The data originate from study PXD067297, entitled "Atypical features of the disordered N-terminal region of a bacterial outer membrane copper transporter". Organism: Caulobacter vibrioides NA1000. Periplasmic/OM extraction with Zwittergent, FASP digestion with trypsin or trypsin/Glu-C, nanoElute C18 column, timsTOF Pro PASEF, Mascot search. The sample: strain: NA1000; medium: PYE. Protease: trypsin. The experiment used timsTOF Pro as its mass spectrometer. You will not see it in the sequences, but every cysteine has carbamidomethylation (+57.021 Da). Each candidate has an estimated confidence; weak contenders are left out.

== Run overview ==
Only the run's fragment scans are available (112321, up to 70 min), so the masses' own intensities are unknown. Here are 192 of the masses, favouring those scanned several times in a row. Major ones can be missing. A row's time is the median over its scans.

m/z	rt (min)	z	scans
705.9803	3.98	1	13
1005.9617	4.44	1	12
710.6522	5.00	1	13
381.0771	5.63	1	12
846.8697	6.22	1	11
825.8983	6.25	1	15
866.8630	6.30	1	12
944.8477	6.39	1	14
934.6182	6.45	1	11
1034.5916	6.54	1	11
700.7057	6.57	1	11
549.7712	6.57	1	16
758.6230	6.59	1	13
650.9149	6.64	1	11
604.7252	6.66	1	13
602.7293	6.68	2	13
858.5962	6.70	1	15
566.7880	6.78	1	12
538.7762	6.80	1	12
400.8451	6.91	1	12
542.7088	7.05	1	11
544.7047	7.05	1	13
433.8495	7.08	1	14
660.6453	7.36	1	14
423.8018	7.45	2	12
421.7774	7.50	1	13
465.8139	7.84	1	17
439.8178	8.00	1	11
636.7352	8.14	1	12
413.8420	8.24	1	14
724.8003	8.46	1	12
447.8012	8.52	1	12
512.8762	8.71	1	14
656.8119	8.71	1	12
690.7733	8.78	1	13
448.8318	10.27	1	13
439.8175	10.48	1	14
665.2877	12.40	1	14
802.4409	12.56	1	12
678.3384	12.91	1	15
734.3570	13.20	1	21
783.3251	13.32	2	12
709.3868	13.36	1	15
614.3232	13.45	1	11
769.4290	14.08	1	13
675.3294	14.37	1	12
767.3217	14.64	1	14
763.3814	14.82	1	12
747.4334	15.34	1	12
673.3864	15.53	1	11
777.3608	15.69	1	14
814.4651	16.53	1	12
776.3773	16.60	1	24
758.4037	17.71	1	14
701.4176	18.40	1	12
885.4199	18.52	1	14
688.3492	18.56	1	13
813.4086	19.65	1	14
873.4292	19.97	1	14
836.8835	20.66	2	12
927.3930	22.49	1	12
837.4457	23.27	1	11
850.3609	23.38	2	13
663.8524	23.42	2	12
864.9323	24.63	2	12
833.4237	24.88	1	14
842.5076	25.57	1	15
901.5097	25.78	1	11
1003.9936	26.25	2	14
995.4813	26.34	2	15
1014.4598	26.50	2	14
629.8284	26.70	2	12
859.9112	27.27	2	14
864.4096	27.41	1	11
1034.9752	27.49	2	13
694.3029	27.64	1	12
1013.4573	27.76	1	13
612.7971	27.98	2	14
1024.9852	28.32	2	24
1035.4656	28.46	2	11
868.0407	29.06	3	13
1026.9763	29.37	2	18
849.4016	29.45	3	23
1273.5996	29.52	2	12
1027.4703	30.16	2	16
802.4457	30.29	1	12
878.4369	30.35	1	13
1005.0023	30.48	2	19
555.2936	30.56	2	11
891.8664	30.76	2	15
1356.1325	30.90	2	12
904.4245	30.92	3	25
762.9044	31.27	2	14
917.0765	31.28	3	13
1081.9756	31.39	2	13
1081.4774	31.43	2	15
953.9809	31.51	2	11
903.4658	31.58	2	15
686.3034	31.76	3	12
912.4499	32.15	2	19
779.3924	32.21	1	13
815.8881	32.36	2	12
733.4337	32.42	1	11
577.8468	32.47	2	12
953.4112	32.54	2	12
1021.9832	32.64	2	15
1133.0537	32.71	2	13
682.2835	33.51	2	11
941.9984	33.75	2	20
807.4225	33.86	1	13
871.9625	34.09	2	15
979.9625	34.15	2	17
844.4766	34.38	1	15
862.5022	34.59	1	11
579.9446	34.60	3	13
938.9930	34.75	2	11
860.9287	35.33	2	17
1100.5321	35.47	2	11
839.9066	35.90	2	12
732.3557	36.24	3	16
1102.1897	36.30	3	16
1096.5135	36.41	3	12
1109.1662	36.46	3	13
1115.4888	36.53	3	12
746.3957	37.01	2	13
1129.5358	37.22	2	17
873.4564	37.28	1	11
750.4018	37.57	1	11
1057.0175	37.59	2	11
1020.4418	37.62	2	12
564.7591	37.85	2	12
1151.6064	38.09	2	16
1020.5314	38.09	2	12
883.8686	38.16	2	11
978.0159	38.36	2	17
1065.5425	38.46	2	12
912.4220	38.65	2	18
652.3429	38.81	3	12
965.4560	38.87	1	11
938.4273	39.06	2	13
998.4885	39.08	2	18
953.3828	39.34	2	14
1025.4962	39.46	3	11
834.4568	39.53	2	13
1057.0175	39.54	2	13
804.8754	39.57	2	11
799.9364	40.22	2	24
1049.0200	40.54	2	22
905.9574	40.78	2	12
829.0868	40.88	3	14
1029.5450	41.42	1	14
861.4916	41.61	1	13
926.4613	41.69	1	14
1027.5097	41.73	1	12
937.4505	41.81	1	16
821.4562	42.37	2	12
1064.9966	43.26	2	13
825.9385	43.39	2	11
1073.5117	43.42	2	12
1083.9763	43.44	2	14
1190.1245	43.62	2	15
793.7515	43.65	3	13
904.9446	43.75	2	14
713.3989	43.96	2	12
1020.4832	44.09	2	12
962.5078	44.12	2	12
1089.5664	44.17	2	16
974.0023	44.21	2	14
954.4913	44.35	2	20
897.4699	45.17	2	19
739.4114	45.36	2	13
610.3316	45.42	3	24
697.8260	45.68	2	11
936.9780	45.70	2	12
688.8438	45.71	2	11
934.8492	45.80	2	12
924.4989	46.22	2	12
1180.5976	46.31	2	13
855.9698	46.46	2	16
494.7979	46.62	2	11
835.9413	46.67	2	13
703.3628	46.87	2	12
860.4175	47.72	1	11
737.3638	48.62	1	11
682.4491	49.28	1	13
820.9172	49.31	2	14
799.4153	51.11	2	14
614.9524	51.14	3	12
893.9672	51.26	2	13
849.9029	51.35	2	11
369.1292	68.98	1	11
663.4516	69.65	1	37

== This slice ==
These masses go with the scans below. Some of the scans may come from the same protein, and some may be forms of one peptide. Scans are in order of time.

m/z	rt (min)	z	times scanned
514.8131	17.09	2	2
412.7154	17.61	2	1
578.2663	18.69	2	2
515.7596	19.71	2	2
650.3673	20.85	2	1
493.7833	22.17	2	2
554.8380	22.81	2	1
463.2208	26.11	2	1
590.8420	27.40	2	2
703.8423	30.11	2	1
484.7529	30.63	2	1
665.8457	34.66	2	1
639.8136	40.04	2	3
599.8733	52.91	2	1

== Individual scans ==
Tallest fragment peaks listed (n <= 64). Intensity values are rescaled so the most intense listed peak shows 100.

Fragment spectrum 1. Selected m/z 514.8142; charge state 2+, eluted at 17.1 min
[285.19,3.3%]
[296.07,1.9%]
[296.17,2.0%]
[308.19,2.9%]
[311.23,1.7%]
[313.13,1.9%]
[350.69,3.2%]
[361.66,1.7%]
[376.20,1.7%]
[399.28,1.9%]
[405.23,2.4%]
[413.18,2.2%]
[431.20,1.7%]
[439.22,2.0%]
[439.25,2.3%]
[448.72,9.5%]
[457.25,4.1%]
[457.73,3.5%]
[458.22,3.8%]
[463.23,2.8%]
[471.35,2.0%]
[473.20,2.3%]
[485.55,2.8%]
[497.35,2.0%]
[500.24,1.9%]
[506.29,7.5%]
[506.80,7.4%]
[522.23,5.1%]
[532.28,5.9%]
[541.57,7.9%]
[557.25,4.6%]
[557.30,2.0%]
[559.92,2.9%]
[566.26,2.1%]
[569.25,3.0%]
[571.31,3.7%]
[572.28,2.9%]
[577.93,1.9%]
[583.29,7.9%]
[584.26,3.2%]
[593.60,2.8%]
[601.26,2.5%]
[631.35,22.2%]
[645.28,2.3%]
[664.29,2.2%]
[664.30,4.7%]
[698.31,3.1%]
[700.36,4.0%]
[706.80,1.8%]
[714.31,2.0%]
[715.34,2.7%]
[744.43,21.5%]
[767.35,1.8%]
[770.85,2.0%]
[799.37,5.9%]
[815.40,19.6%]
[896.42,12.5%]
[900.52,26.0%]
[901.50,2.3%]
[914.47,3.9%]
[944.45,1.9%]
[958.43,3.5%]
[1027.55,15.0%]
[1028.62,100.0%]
Interpretation: KGVLVQGATR
Conf.: weak
Next best: nothing close
From: DNA ligase (ligA, B8H5Y7), if the peptide is right
Peak annotations: {"1028.62": "precursor", "900.52": "y9", "631.35": "y6", "744.43": "y7", "506.29": "precursor-NH3++", "532.28": "y5", "285.19": "b3"}

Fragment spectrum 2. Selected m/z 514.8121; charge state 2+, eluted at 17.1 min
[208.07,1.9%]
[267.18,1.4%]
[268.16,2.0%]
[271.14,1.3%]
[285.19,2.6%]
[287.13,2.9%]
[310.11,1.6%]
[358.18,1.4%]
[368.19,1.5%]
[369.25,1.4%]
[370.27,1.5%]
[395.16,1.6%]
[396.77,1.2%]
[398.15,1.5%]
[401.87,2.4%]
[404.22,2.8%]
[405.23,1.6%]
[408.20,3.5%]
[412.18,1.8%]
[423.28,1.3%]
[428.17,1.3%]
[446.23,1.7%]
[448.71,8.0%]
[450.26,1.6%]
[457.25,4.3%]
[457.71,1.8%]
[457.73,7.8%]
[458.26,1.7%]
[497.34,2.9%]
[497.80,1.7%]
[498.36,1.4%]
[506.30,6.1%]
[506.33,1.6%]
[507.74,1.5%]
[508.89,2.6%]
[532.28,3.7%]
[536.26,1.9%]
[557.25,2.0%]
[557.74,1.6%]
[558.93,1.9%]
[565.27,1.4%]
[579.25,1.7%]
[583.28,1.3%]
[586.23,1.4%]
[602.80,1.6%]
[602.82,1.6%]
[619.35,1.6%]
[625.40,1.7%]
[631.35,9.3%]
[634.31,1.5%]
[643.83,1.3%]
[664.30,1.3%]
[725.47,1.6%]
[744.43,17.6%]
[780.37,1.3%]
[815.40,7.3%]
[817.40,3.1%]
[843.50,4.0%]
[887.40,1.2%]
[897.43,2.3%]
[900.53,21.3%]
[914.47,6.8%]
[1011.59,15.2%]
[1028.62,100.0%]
Interpretation: KGVLVQGATR
Conf.: very strong
Next best: nothing close
From: DNA ligase (ligA, B8H5Y7)
Peak annotations: {"1028.62": "precursor", "900.53": "y9", "744.43": "y7", "631.35": "y6", "506.30": "precursor-NH3++", "843.50": "y8", "532.28": "y5", "497.34": "b5", "404.22": "y4", "285.19": "b3", "268.16": "b3-NH3", "625.40": "b6", "369.25": "internal GVLV", "267.18": "b3-H2O"}

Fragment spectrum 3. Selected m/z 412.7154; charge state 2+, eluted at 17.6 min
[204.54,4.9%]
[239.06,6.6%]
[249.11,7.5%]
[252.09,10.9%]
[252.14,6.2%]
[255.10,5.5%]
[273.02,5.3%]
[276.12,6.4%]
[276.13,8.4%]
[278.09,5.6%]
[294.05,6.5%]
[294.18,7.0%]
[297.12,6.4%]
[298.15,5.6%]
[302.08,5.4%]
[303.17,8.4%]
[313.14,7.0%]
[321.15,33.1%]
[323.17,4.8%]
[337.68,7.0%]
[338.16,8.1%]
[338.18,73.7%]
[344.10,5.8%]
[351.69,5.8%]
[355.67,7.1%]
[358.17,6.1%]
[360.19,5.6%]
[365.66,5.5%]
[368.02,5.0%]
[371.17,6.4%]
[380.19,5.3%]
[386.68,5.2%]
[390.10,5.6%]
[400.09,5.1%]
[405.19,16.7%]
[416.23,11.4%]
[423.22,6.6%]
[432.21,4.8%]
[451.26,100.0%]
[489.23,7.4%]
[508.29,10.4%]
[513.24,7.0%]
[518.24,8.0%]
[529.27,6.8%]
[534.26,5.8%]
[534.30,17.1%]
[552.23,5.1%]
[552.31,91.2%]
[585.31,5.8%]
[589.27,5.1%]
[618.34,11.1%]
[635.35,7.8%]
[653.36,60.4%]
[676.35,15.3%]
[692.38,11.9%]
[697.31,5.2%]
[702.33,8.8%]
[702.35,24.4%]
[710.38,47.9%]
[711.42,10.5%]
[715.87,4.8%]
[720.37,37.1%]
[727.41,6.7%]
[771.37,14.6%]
Interpretation: NGTTLYR
Conf.: very strong
Next best: nothing close
From: Cell division protein FtsN (ftsN, B8GX61)
Peak annotations: {"451.26": "y3", "552.31": "y4", "338.18": "y2", "653.36": "y5", "710.38": "y6", "321.15": "y2-NH3", "534.30": "y4-H2O", "692.38": "y6-H2O", "635.35": "y5-H2O"}

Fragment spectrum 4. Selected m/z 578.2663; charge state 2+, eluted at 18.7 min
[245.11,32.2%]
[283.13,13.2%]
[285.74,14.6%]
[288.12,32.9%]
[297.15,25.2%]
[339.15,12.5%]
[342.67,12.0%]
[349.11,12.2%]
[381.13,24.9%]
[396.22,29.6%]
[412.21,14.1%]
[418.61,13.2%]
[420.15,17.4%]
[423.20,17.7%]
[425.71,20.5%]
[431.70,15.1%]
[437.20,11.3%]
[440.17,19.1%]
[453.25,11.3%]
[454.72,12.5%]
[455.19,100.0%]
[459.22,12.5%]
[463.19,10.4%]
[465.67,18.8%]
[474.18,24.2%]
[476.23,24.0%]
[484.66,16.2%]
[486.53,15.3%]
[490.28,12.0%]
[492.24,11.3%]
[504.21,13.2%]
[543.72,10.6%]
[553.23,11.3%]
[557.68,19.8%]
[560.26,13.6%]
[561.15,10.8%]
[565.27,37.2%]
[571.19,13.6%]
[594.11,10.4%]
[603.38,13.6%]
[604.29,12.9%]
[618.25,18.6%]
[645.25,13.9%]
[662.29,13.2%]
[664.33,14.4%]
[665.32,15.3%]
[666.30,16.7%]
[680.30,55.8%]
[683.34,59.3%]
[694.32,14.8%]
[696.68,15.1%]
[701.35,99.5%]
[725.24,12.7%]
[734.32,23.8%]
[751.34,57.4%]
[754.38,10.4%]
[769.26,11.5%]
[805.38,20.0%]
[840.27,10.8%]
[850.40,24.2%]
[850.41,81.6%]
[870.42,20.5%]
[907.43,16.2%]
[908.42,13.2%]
Interpretation: GPNDAPQAVGTE
Conf.: very strong
Next best: nothing close
From: Cell division protein FtsN (ftsN, B8GX61)
Peak annotations: {"455.19": "b5", "701.35": "y7", "850.41": "b9", "683.34": "y7-H2O", "751.34": "b8", "680.30": "b7", "288.12": "y3-H2O", "396.22": "internal PQAV", "297.15": "internal APQ", "476.23": "y5", "734.32": "b8-NH3", "907.43": "b10", "662.29": "b7-H2O", "604.29": "y6", "754.38": "y8-H2O"}

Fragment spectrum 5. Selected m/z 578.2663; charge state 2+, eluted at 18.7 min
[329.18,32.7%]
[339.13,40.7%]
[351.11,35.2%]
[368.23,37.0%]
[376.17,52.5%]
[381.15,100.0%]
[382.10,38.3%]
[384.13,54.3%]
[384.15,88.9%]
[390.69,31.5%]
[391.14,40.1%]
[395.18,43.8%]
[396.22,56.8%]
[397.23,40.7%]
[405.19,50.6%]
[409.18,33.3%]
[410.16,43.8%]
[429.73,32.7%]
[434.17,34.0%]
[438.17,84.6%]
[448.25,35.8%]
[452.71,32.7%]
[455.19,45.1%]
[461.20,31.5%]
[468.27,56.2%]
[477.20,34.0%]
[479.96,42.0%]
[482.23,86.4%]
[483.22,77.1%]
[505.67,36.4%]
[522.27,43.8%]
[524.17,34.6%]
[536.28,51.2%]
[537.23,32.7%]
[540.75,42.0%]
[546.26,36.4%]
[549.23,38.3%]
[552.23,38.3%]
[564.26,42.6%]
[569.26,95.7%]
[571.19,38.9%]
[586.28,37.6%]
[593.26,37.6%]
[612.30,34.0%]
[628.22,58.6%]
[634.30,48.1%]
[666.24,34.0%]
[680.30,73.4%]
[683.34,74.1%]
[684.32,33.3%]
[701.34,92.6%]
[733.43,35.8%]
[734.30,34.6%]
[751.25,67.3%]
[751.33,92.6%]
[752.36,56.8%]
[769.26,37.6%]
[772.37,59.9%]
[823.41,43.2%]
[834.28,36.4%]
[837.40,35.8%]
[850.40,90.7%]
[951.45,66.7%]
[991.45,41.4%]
The same precursor as scan 4 and at about the same time. The peaks in common include scan 4's b5, b7, b8, b9 and y7.
Interpretation: GPNDAPQAVGTE
Conf.: very strong
Next best: nothing close
From: Cell division protein FtsN (ftsN, B8GX61)
Peak annotations: {"569.26": "precursor-H2O++", "701.34": "y7", "751.33": "b8", "850.40": "b9", "384.15": "b4", "683.34": "y7-H2O", "680.30": "b7", "772.37": "y8", "396.22": "internal PQAV", "405.19": "y4", "455.19": "b5", "552.23": "b6", "586.28": "y6-H2O", "734.30": "b8-NH3", "684.32": "y7-NH3", "329.18": "internal AVGT"}

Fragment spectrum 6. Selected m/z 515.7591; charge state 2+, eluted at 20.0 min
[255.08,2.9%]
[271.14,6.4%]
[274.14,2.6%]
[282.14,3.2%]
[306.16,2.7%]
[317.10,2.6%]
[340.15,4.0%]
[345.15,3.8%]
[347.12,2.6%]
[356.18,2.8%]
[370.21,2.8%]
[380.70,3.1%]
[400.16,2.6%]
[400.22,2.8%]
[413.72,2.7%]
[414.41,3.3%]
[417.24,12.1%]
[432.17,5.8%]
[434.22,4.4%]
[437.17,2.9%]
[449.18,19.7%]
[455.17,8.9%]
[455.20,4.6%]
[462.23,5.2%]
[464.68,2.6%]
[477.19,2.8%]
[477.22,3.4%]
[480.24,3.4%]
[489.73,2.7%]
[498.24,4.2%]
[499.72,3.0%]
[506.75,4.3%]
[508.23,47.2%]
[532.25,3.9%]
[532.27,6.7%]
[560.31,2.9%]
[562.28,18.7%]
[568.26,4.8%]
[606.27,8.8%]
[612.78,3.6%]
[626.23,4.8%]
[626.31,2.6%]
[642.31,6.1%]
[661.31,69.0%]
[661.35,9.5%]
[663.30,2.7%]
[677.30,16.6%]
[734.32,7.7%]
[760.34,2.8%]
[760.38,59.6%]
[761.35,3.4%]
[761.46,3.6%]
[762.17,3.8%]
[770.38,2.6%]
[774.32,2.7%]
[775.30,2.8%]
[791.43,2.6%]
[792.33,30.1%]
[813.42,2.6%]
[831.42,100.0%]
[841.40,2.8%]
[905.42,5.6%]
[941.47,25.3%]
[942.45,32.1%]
Interpretation: AQAVEDLER
Conf.: very strong
Next best: nothing close
From: DNA ligase (ligA, B8H5Y7)
Peak annotations: {"831.42": "y7", "661.31": "y5", "760.38": "y6", "942.45": "y8-NH3", "941.47": "y8-H2O", "417.24": "y3", "532.27": "y4", "271.14": "b3", "506.75": "precursor-H2O++", "480.24": "y8++", "380.70": "y6++", "370.21": "b4", "400.22": "y3-NH3"}

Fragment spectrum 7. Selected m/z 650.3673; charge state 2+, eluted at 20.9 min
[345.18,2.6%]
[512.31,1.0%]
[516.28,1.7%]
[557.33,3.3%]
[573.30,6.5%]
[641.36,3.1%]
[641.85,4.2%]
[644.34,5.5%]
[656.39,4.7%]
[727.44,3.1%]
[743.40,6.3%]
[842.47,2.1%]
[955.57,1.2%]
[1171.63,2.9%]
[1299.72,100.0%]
Interpretation: KTDLVVAGPGAGSK
Conf.: very strong
Next best: nothing close
From: DNA ligase (ligA, B8H5Y7)
Peak annotations: {"1299.72": "precursor", "573.30": "y7", "743.40": "y9", "644.34": "y8", "656.39": "b6", "641.85": "precursor-NH3++", "557.33": "b5", "727.44": "b7", "641.36": "precursor-H2O++", "1171.63": "y13", "345.18": "b3", "842.47": "y10", "516.28": "y6", "955.57": "y11"}

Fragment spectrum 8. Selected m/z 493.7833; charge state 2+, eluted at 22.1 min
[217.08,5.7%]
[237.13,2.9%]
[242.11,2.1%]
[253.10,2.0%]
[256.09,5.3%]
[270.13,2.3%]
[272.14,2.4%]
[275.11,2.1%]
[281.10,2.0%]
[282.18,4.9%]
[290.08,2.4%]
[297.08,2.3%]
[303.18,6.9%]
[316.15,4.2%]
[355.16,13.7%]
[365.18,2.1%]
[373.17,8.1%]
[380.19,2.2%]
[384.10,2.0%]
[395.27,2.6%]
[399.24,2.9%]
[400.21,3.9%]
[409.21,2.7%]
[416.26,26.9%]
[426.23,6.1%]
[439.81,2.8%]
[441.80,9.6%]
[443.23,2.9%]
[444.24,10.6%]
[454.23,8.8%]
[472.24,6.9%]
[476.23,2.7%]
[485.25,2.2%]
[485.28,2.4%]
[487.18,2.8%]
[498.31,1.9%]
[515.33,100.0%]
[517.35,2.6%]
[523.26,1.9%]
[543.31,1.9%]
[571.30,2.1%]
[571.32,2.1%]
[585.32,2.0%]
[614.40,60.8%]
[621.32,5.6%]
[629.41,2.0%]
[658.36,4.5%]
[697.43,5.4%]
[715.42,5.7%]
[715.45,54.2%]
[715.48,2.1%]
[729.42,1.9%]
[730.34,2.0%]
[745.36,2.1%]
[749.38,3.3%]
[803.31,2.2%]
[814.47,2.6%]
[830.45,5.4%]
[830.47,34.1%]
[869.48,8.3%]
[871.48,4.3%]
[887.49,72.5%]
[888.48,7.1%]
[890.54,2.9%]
Interpretation: VGDTVVIQR
Conf.: very strong
Next best: nothing close
From: DNA ligase (ligA, B8H5Y7)
Peak annotations: {"515.33": "y4", "887.49": "y8", "614.40": "y5", "715.45": "y6", "830.47": "y7", "416.26": "y3", "355.16": "b4-H2O", "444.24": "y8++", "454.23": "b5-H2O", "869.48": "y8-H2O", "373.17": "b4", "303.18": "y2", "472.24": "b5", "697.43": "y6-H2O", "485.28": "precursor-NH3++", "571.30": "b6", "498.31": "y4-NH3"}

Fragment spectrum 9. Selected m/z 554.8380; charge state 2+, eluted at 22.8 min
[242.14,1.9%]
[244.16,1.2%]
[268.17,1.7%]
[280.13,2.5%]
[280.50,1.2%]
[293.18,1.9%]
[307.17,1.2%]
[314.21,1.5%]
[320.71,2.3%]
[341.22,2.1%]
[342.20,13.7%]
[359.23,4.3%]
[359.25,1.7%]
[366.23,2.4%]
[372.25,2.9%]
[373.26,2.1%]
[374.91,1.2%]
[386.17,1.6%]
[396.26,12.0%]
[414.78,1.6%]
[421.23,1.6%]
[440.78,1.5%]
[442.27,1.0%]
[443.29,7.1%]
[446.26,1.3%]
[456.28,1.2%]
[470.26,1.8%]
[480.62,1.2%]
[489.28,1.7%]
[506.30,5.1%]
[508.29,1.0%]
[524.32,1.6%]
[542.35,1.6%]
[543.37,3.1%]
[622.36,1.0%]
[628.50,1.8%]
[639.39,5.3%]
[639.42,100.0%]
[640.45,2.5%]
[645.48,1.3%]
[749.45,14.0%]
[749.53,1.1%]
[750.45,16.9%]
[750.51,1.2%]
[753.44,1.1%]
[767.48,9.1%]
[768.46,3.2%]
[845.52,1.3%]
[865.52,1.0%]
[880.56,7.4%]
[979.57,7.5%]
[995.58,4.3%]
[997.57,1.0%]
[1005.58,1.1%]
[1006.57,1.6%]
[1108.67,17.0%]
Interpretation: LDIQPVAKPK
Conf.: very strong
Next best: nothing close
From: DNA ligase (ligA, B8H5Y7)
Peak annotations: {"639.42": "y6", "1108.67": "precursor", "750.45": "y7-NH3", "342.20": "b3", "396.26": "internal PVAK", "767.48": "y7", "880.56": "y8", "443.29": "y4", "995.58": "y9", "470.26": "b4", "268.17": "internal PVA", "314.21": "a3", "440.78": "y8++", "244.16": "y2", "865.52": "b8"}

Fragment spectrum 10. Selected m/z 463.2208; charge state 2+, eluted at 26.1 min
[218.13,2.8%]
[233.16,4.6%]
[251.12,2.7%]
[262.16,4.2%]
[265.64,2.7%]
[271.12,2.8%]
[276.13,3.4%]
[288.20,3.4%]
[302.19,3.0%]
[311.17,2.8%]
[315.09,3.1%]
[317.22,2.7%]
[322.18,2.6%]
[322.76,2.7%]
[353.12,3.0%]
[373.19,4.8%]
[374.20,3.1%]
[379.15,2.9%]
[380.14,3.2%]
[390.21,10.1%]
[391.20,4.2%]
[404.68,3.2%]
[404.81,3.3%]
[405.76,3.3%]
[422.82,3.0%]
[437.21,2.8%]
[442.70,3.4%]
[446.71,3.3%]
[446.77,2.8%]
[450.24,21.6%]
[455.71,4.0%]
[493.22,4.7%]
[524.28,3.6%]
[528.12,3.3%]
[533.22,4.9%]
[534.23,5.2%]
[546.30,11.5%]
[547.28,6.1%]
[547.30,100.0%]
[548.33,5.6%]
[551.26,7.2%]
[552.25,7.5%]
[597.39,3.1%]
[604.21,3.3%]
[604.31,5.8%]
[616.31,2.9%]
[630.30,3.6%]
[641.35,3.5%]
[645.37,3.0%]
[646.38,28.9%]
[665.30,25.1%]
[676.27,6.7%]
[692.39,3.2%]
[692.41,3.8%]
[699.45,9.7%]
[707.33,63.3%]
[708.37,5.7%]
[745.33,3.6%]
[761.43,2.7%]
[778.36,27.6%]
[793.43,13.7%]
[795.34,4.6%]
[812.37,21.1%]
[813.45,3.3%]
Interpretation: FACPFQR
Conf.: strong
Next best: nothing close
From: DNA ligase (ligA, B8H5Y7)
Peak annotations: {"547.30": "y4", "707.33": "y5", "778.36": "y6", "450.24": "y3", "533.22": "internal CPFQ", "373.19": "internal PFQ", "265.64": "y4-NH3++"}

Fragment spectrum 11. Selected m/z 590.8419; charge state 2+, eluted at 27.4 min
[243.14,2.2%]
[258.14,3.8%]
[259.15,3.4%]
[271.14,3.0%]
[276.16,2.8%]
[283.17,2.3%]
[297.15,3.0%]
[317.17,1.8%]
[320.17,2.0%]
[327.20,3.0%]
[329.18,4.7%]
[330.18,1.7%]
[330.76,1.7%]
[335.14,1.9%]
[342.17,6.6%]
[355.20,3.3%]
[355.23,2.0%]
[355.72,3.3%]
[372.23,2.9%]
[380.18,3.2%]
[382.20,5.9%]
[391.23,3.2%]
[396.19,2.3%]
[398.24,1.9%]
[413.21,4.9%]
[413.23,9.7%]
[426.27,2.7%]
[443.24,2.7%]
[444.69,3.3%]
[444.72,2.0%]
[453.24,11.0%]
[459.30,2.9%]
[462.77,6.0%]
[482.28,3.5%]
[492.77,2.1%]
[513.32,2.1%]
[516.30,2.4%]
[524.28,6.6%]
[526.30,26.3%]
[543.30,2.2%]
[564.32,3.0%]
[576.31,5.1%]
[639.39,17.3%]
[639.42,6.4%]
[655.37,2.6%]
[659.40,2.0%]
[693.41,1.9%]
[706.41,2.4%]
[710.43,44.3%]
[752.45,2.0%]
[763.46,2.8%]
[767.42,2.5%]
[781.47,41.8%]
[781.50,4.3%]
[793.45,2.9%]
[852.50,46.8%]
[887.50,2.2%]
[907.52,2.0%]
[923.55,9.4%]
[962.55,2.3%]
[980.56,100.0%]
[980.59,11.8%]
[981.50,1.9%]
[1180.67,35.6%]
Interpretation: TVGAAAALLHTR
Conf.: very strong
Next best: nothing close
From: CBS domain containing protein (CCNA_02709, A0A0H3CBA0)
Peak annotations: {"980.56": "y10", "852.50": "y8", "710.43": "y6", "781.47": "y7", "1180.67": "precursor", "526.30": "y4", "639.39": "y5", "453.24": "b6-H2O", "413.23": "y3", "923.55": "y9", "524.28": "b7-H2O", "382.20": "b5-H2O", "329.18": "b4", "355.72": "y6++", "391.23": "y7++", "271.14": "internal GAAA", "327.20": "internal AAAL", "763.46": "y7-H2O", "276.16": "y2", "655.37": "b8", "962.55": "y10-H2O", "887.50": "b10-H2O", "693.41": "y6-NH3"}

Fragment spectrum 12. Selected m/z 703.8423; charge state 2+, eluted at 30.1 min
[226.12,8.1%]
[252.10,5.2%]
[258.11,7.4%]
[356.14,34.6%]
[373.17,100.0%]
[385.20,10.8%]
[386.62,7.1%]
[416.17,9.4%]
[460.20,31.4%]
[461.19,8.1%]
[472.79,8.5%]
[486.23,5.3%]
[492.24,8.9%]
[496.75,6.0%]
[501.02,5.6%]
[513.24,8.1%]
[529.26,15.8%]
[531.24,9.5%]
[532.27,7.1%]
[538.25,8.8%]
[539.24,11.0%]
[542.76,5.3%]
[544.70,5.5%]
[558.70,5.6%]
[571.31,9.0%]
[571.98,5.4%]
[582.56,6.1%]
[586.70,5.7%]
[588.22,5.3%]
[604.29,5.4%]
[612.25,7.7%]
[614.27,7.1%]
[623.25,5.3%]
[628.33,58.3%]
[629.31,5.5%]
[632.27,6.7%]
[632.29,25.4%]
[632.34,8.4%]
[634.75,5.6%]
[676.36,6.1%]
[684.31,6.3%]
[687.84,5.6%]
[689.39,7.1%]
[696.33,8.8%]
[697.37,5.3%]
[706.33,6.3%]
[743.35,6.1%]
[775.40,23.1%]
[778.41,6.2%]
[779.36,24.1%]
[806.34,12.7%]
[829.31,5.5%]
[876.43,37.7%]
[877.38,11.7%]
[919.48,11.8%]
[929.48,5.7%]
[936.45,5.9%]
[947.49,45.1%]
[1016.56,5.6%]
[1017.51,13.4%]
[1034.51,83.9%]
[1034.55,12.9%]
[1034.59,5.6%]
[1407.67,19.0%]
Interpretation: DKGDLVFTASPQE
Conf.: very strong
Next best: nothing close
From: CBS domain containing protein (CCNA_02709, A0A0H3CBA0)
Peak annotations: {"373.17": "y3", "1034.51": "b10", "628.33": "b6", "947.49": "b9", "876.43": "b8", "356.14": "y3-NH3", "460.20": "y4", "632.29": "y6", "779.36": "y7", "775.40": "b7", "529.26": "b5", "1017.51": "b10-NH3", "385.20": "internal GDLV", "531.24": "y5", "416.17": "b4", "226.12": "b2-H2O", "513.24": "y5-H2O", "258.11": "y2-H2O", "614.27": "y6-H2O", "929.48": "b9-H2O"}

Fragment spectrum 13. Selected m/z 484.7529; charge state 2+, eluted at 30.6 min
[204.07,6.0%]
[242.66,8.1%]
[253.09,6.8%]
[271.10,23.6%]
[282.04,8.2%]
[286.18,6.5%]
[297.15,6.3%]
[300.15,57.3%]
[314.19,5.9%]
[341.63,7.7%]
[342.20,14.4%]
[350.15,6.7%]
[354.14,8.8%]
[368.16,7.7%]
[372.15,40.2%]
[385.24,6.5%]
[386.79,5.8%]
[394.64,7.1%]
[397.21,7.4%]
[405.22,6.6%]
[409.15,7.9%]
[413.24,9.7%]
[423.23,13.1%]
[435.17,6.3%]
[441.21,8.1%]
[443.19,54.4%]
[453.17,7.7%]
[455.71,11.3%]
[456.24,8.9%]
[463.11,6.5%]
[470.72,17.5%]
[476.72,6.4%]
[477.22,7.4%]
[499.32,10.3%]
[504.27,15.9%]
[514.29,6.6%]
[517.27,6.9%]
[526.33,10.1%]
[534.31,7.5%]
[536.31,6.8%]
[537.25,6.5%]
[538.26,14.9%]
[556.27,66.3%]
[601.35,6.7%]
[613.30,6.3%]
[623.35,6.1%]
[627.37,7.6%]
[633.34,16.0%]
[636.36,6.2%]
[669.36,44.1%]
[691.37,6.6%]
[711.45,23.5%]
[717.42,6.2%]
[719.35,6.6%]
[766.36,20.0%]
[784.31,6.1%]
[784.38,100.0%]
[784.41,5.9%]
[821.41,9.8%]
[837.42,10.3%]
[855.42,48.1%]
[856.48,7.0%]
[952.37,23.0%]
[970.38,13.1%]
Interpretation: LADLLATHD
Conf.: very strong
Next best: nothing close
From: DNA ligase (ligA, B8H5Y7)
Peak annotations: {"784.38": "y7", "556.27": "y5", "300.15": "b3", "443.19": "y4", "855.42": "y8", "669.36": "y6", "372.15": "y3", "271.10": "y2", "766.36": "y7-H2O", "538.26": "y5-H2O", "342.20": "internal DLL", "423.23": "internal LATH", "837.42": "y8-H2O", "526.33": "b5", "413.24": "b4", "354.14": "y3-H2O", "253.09": "y2-H2O", "286.18": "internal LAT", "385.24": "a4"}

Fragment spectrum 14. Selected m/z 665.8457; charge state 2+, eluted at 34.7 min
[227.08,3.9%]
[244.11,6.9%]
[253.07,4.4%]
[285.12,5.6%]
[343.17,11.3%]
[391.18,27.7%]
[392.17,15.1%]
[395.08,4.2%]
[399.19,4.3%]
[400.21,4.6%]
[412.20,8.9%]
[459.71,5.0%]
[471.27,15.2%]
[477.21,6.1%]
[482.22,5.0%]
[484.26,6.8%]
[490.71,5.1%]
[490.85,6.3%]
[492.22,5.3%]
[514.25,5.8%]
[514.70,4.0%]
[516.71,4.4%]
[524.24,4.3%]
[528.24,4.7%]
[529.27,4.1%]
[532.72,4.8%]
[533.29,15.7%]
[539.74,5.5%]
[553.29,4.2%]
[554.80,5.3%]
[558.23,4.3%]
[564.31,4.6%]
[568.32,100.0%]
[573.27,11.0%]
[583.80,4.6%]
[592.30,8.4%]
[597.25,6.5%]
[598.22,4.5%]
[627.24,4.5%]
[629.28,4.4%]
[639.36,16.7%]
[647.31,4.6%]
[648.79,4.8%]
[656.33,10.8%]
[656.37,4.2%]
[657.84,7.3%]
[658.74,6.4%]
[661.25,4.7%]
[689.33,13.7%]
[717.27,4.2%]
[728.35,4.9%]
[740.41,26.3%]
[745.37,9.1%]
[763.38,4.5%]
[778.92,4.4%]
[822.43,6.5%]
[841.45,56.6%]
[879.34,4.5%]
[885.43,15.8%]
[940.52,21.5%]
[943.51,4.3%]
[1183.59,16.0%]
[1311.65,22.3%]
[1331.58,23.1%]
Interpretation: WGFVTTAPPAQR
Conf.: very strong
Next best: nothing close
From: DNA ligase (ligA, B8H5Y7)
Peak annotations: {"568.32": "y5", "841.45": "y8", "391.18": "b3", "740.41": "y7", "940.52": "y9", "639.36": "y6", "471.27": "y4", "573.27": "b5-H2O", "745.37": "b7-H2O", "244.11": "b2", "763.38": "b7"}

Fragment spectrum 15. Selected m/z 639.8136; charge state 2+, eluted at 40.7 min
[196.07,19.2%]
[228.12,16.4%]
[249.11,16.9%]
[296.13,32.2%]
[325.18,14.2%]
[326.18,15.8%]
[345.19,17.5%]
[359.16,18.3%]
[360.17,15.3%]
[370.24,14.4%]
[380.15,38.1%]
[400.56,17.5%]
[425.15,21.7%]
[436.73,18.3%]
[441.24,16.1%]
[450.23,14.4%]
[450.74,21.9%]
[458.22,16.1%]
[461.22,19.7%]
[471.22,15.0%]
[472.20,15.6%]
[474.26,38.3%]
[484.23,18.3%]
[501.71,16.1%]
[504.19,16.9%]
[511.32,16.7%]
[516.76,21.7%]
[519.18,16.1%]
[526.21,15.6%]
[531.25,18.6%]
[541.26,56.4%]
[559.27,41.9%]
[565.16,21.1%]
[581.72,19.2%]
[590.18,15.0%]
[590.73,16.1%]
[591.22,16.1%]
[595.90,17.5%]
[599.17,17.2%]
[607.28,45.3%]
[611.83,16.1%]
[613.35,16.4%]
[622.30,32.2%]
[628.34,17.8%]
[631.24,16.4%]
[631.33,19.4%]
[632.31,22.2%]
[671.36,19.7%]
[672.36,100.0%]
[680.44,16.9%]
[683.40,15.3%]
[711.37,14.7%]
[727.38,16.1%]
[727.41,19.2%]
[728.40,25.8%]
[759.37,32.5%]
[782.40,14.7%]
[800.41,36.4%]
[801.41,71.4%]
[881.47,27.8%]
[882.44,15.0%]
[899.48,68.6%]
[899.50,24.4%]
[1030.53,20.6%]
Interpretation: TATDLGIQVMTE
Conf.: moderate
Next best: nothing close
From: DNA ligase (ligA, B8H5Y7), if the peptide is right
Peak annotations: {"672.36": "b7", "899.48": "b9", "541.26": "b6-H2O", "607.28": "y5", "559.27": "b6", "380.15": "y3", "800.41": "b8", "759.37": "y7-H2O", "881.47": "b9-H2O", "1030.53": "b10", "484.23": "b5-H2O", "249.11": "y2", "882.44": "b9-NH3", "782.40": "b8-H2O"}

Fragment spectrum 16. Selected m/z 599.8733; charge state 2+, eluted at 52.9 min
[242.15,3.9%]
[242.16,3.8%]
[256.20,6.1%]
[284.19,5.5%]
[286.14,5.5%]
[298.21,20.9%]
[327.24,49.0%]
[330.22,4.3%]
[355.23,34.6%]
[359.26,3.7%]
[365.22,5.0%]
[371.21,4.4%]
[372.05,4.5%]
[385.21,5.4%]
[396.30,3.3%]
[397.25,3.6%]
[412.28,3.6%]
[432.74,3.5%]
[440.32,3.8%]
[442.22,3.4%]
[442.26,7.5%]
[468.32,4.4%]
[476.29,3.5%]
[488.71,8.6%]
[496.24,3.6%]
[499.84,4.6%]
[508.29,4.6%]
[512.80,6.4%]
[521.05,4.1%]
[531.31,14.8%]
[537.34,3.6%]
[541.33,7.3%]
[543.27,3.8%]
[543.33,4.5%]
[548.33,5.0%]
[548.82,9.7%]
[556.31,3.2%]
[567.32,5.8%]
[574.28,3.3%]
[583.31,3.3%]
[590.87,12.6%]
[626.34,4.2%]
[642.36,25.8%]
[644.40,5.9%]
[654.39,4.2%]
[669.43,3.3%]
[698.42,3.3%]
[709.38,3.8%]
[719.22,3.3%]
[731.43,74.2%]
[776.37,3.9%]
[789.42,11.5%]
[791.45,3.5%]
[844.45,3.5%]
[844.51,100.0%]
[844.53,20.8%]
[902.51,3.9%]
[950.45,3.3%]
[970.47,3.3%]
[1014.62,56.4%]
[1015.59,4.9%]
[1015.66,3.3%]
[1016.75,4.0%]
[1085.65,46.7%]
Interpretation: LAGIISIGDLVK
Conf.: very strong
Next best: nothing close
From: CBS domain containing protein (CCNA_02709, A0A0H3CBA0)
Peak annotations: {"844.51": "y8", "731.43": "y7", "1014.62": "y10", "327.24": "a4", "1085.65": "y11", "355.23": "b4", "531.31": "y5", "590.87": "precursor-H2O++", "644.40": "y6", "286.14": "internal IGD", "385.21": "internal GDLV", "543.33": "y11++", "468.32": "b5", "242.15": "b3", "359.26": "y3", "537.34": "b6-H2O"}
Probably mixed in: LALIFPDAIAR, charge 2, m/z 600.36; its peaks: y6 642.36, y7 789.42, y8 902.51, y9 1015.59

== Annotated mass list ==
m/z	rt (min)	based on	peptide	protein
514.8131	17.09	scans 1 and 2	KGVLVQGATR	ligA
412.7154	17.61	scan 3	NGTTLYR	ftsN
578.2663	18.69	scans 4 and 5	GPNDAPQAVGTE	ftsN
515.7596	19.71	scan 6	AQAVEDLER	ligA
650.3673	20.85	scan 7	KTDLVVAGPGAGSK	ligA
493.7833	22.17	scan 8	VGDTVVIQR	ligA
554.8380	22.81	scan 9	LDIQPVAKPK	ligA
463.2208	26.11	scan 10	FACPFQR	ligA
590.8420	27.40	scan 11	TVGAAAALLHTR	CBS domain containing protein (A0A0H3CBA0)
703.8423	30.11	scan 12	DKGDLVFTASPQE	CBS domain containing protein (A0A0H3CBA0)
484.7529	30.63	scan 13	LADLLATHD	ligA
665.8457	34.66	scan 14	WGFVTTAPPAQR	ligA
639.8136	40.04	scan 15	TATDLGIQVMTE (uncertain)	ligA, if the peptide is right
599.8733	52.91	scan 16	LAGIISIGDLVK	CBS domain containing protein (A0A0H3CBA0)

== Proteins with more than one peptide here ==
- Scans 2, 6, 7, 8, 9, 10, 13 and 14: 8 peptides of DNA ligase (ligA, B8H5Y7). These scans cover residues 12-29, 139-148, 260-271, 383-391, 449-455, 696-705 and 747-760 of its 783 residues. Scans 1 and 15 may belong here too.
- Scans 3, 4 and 5: 2 peptides of Cell division protein FtsN (ftsN, B8GX61). These scans cover residues 59-70 and 231-237 of its 266 residues.
- Scans 11, 12 and 16: 3 peptides of CBS domain containing protein (CCNA_02709, A0A0H3CBA0). These scans cover residues 9-33 and 112-123 of its 143 residues.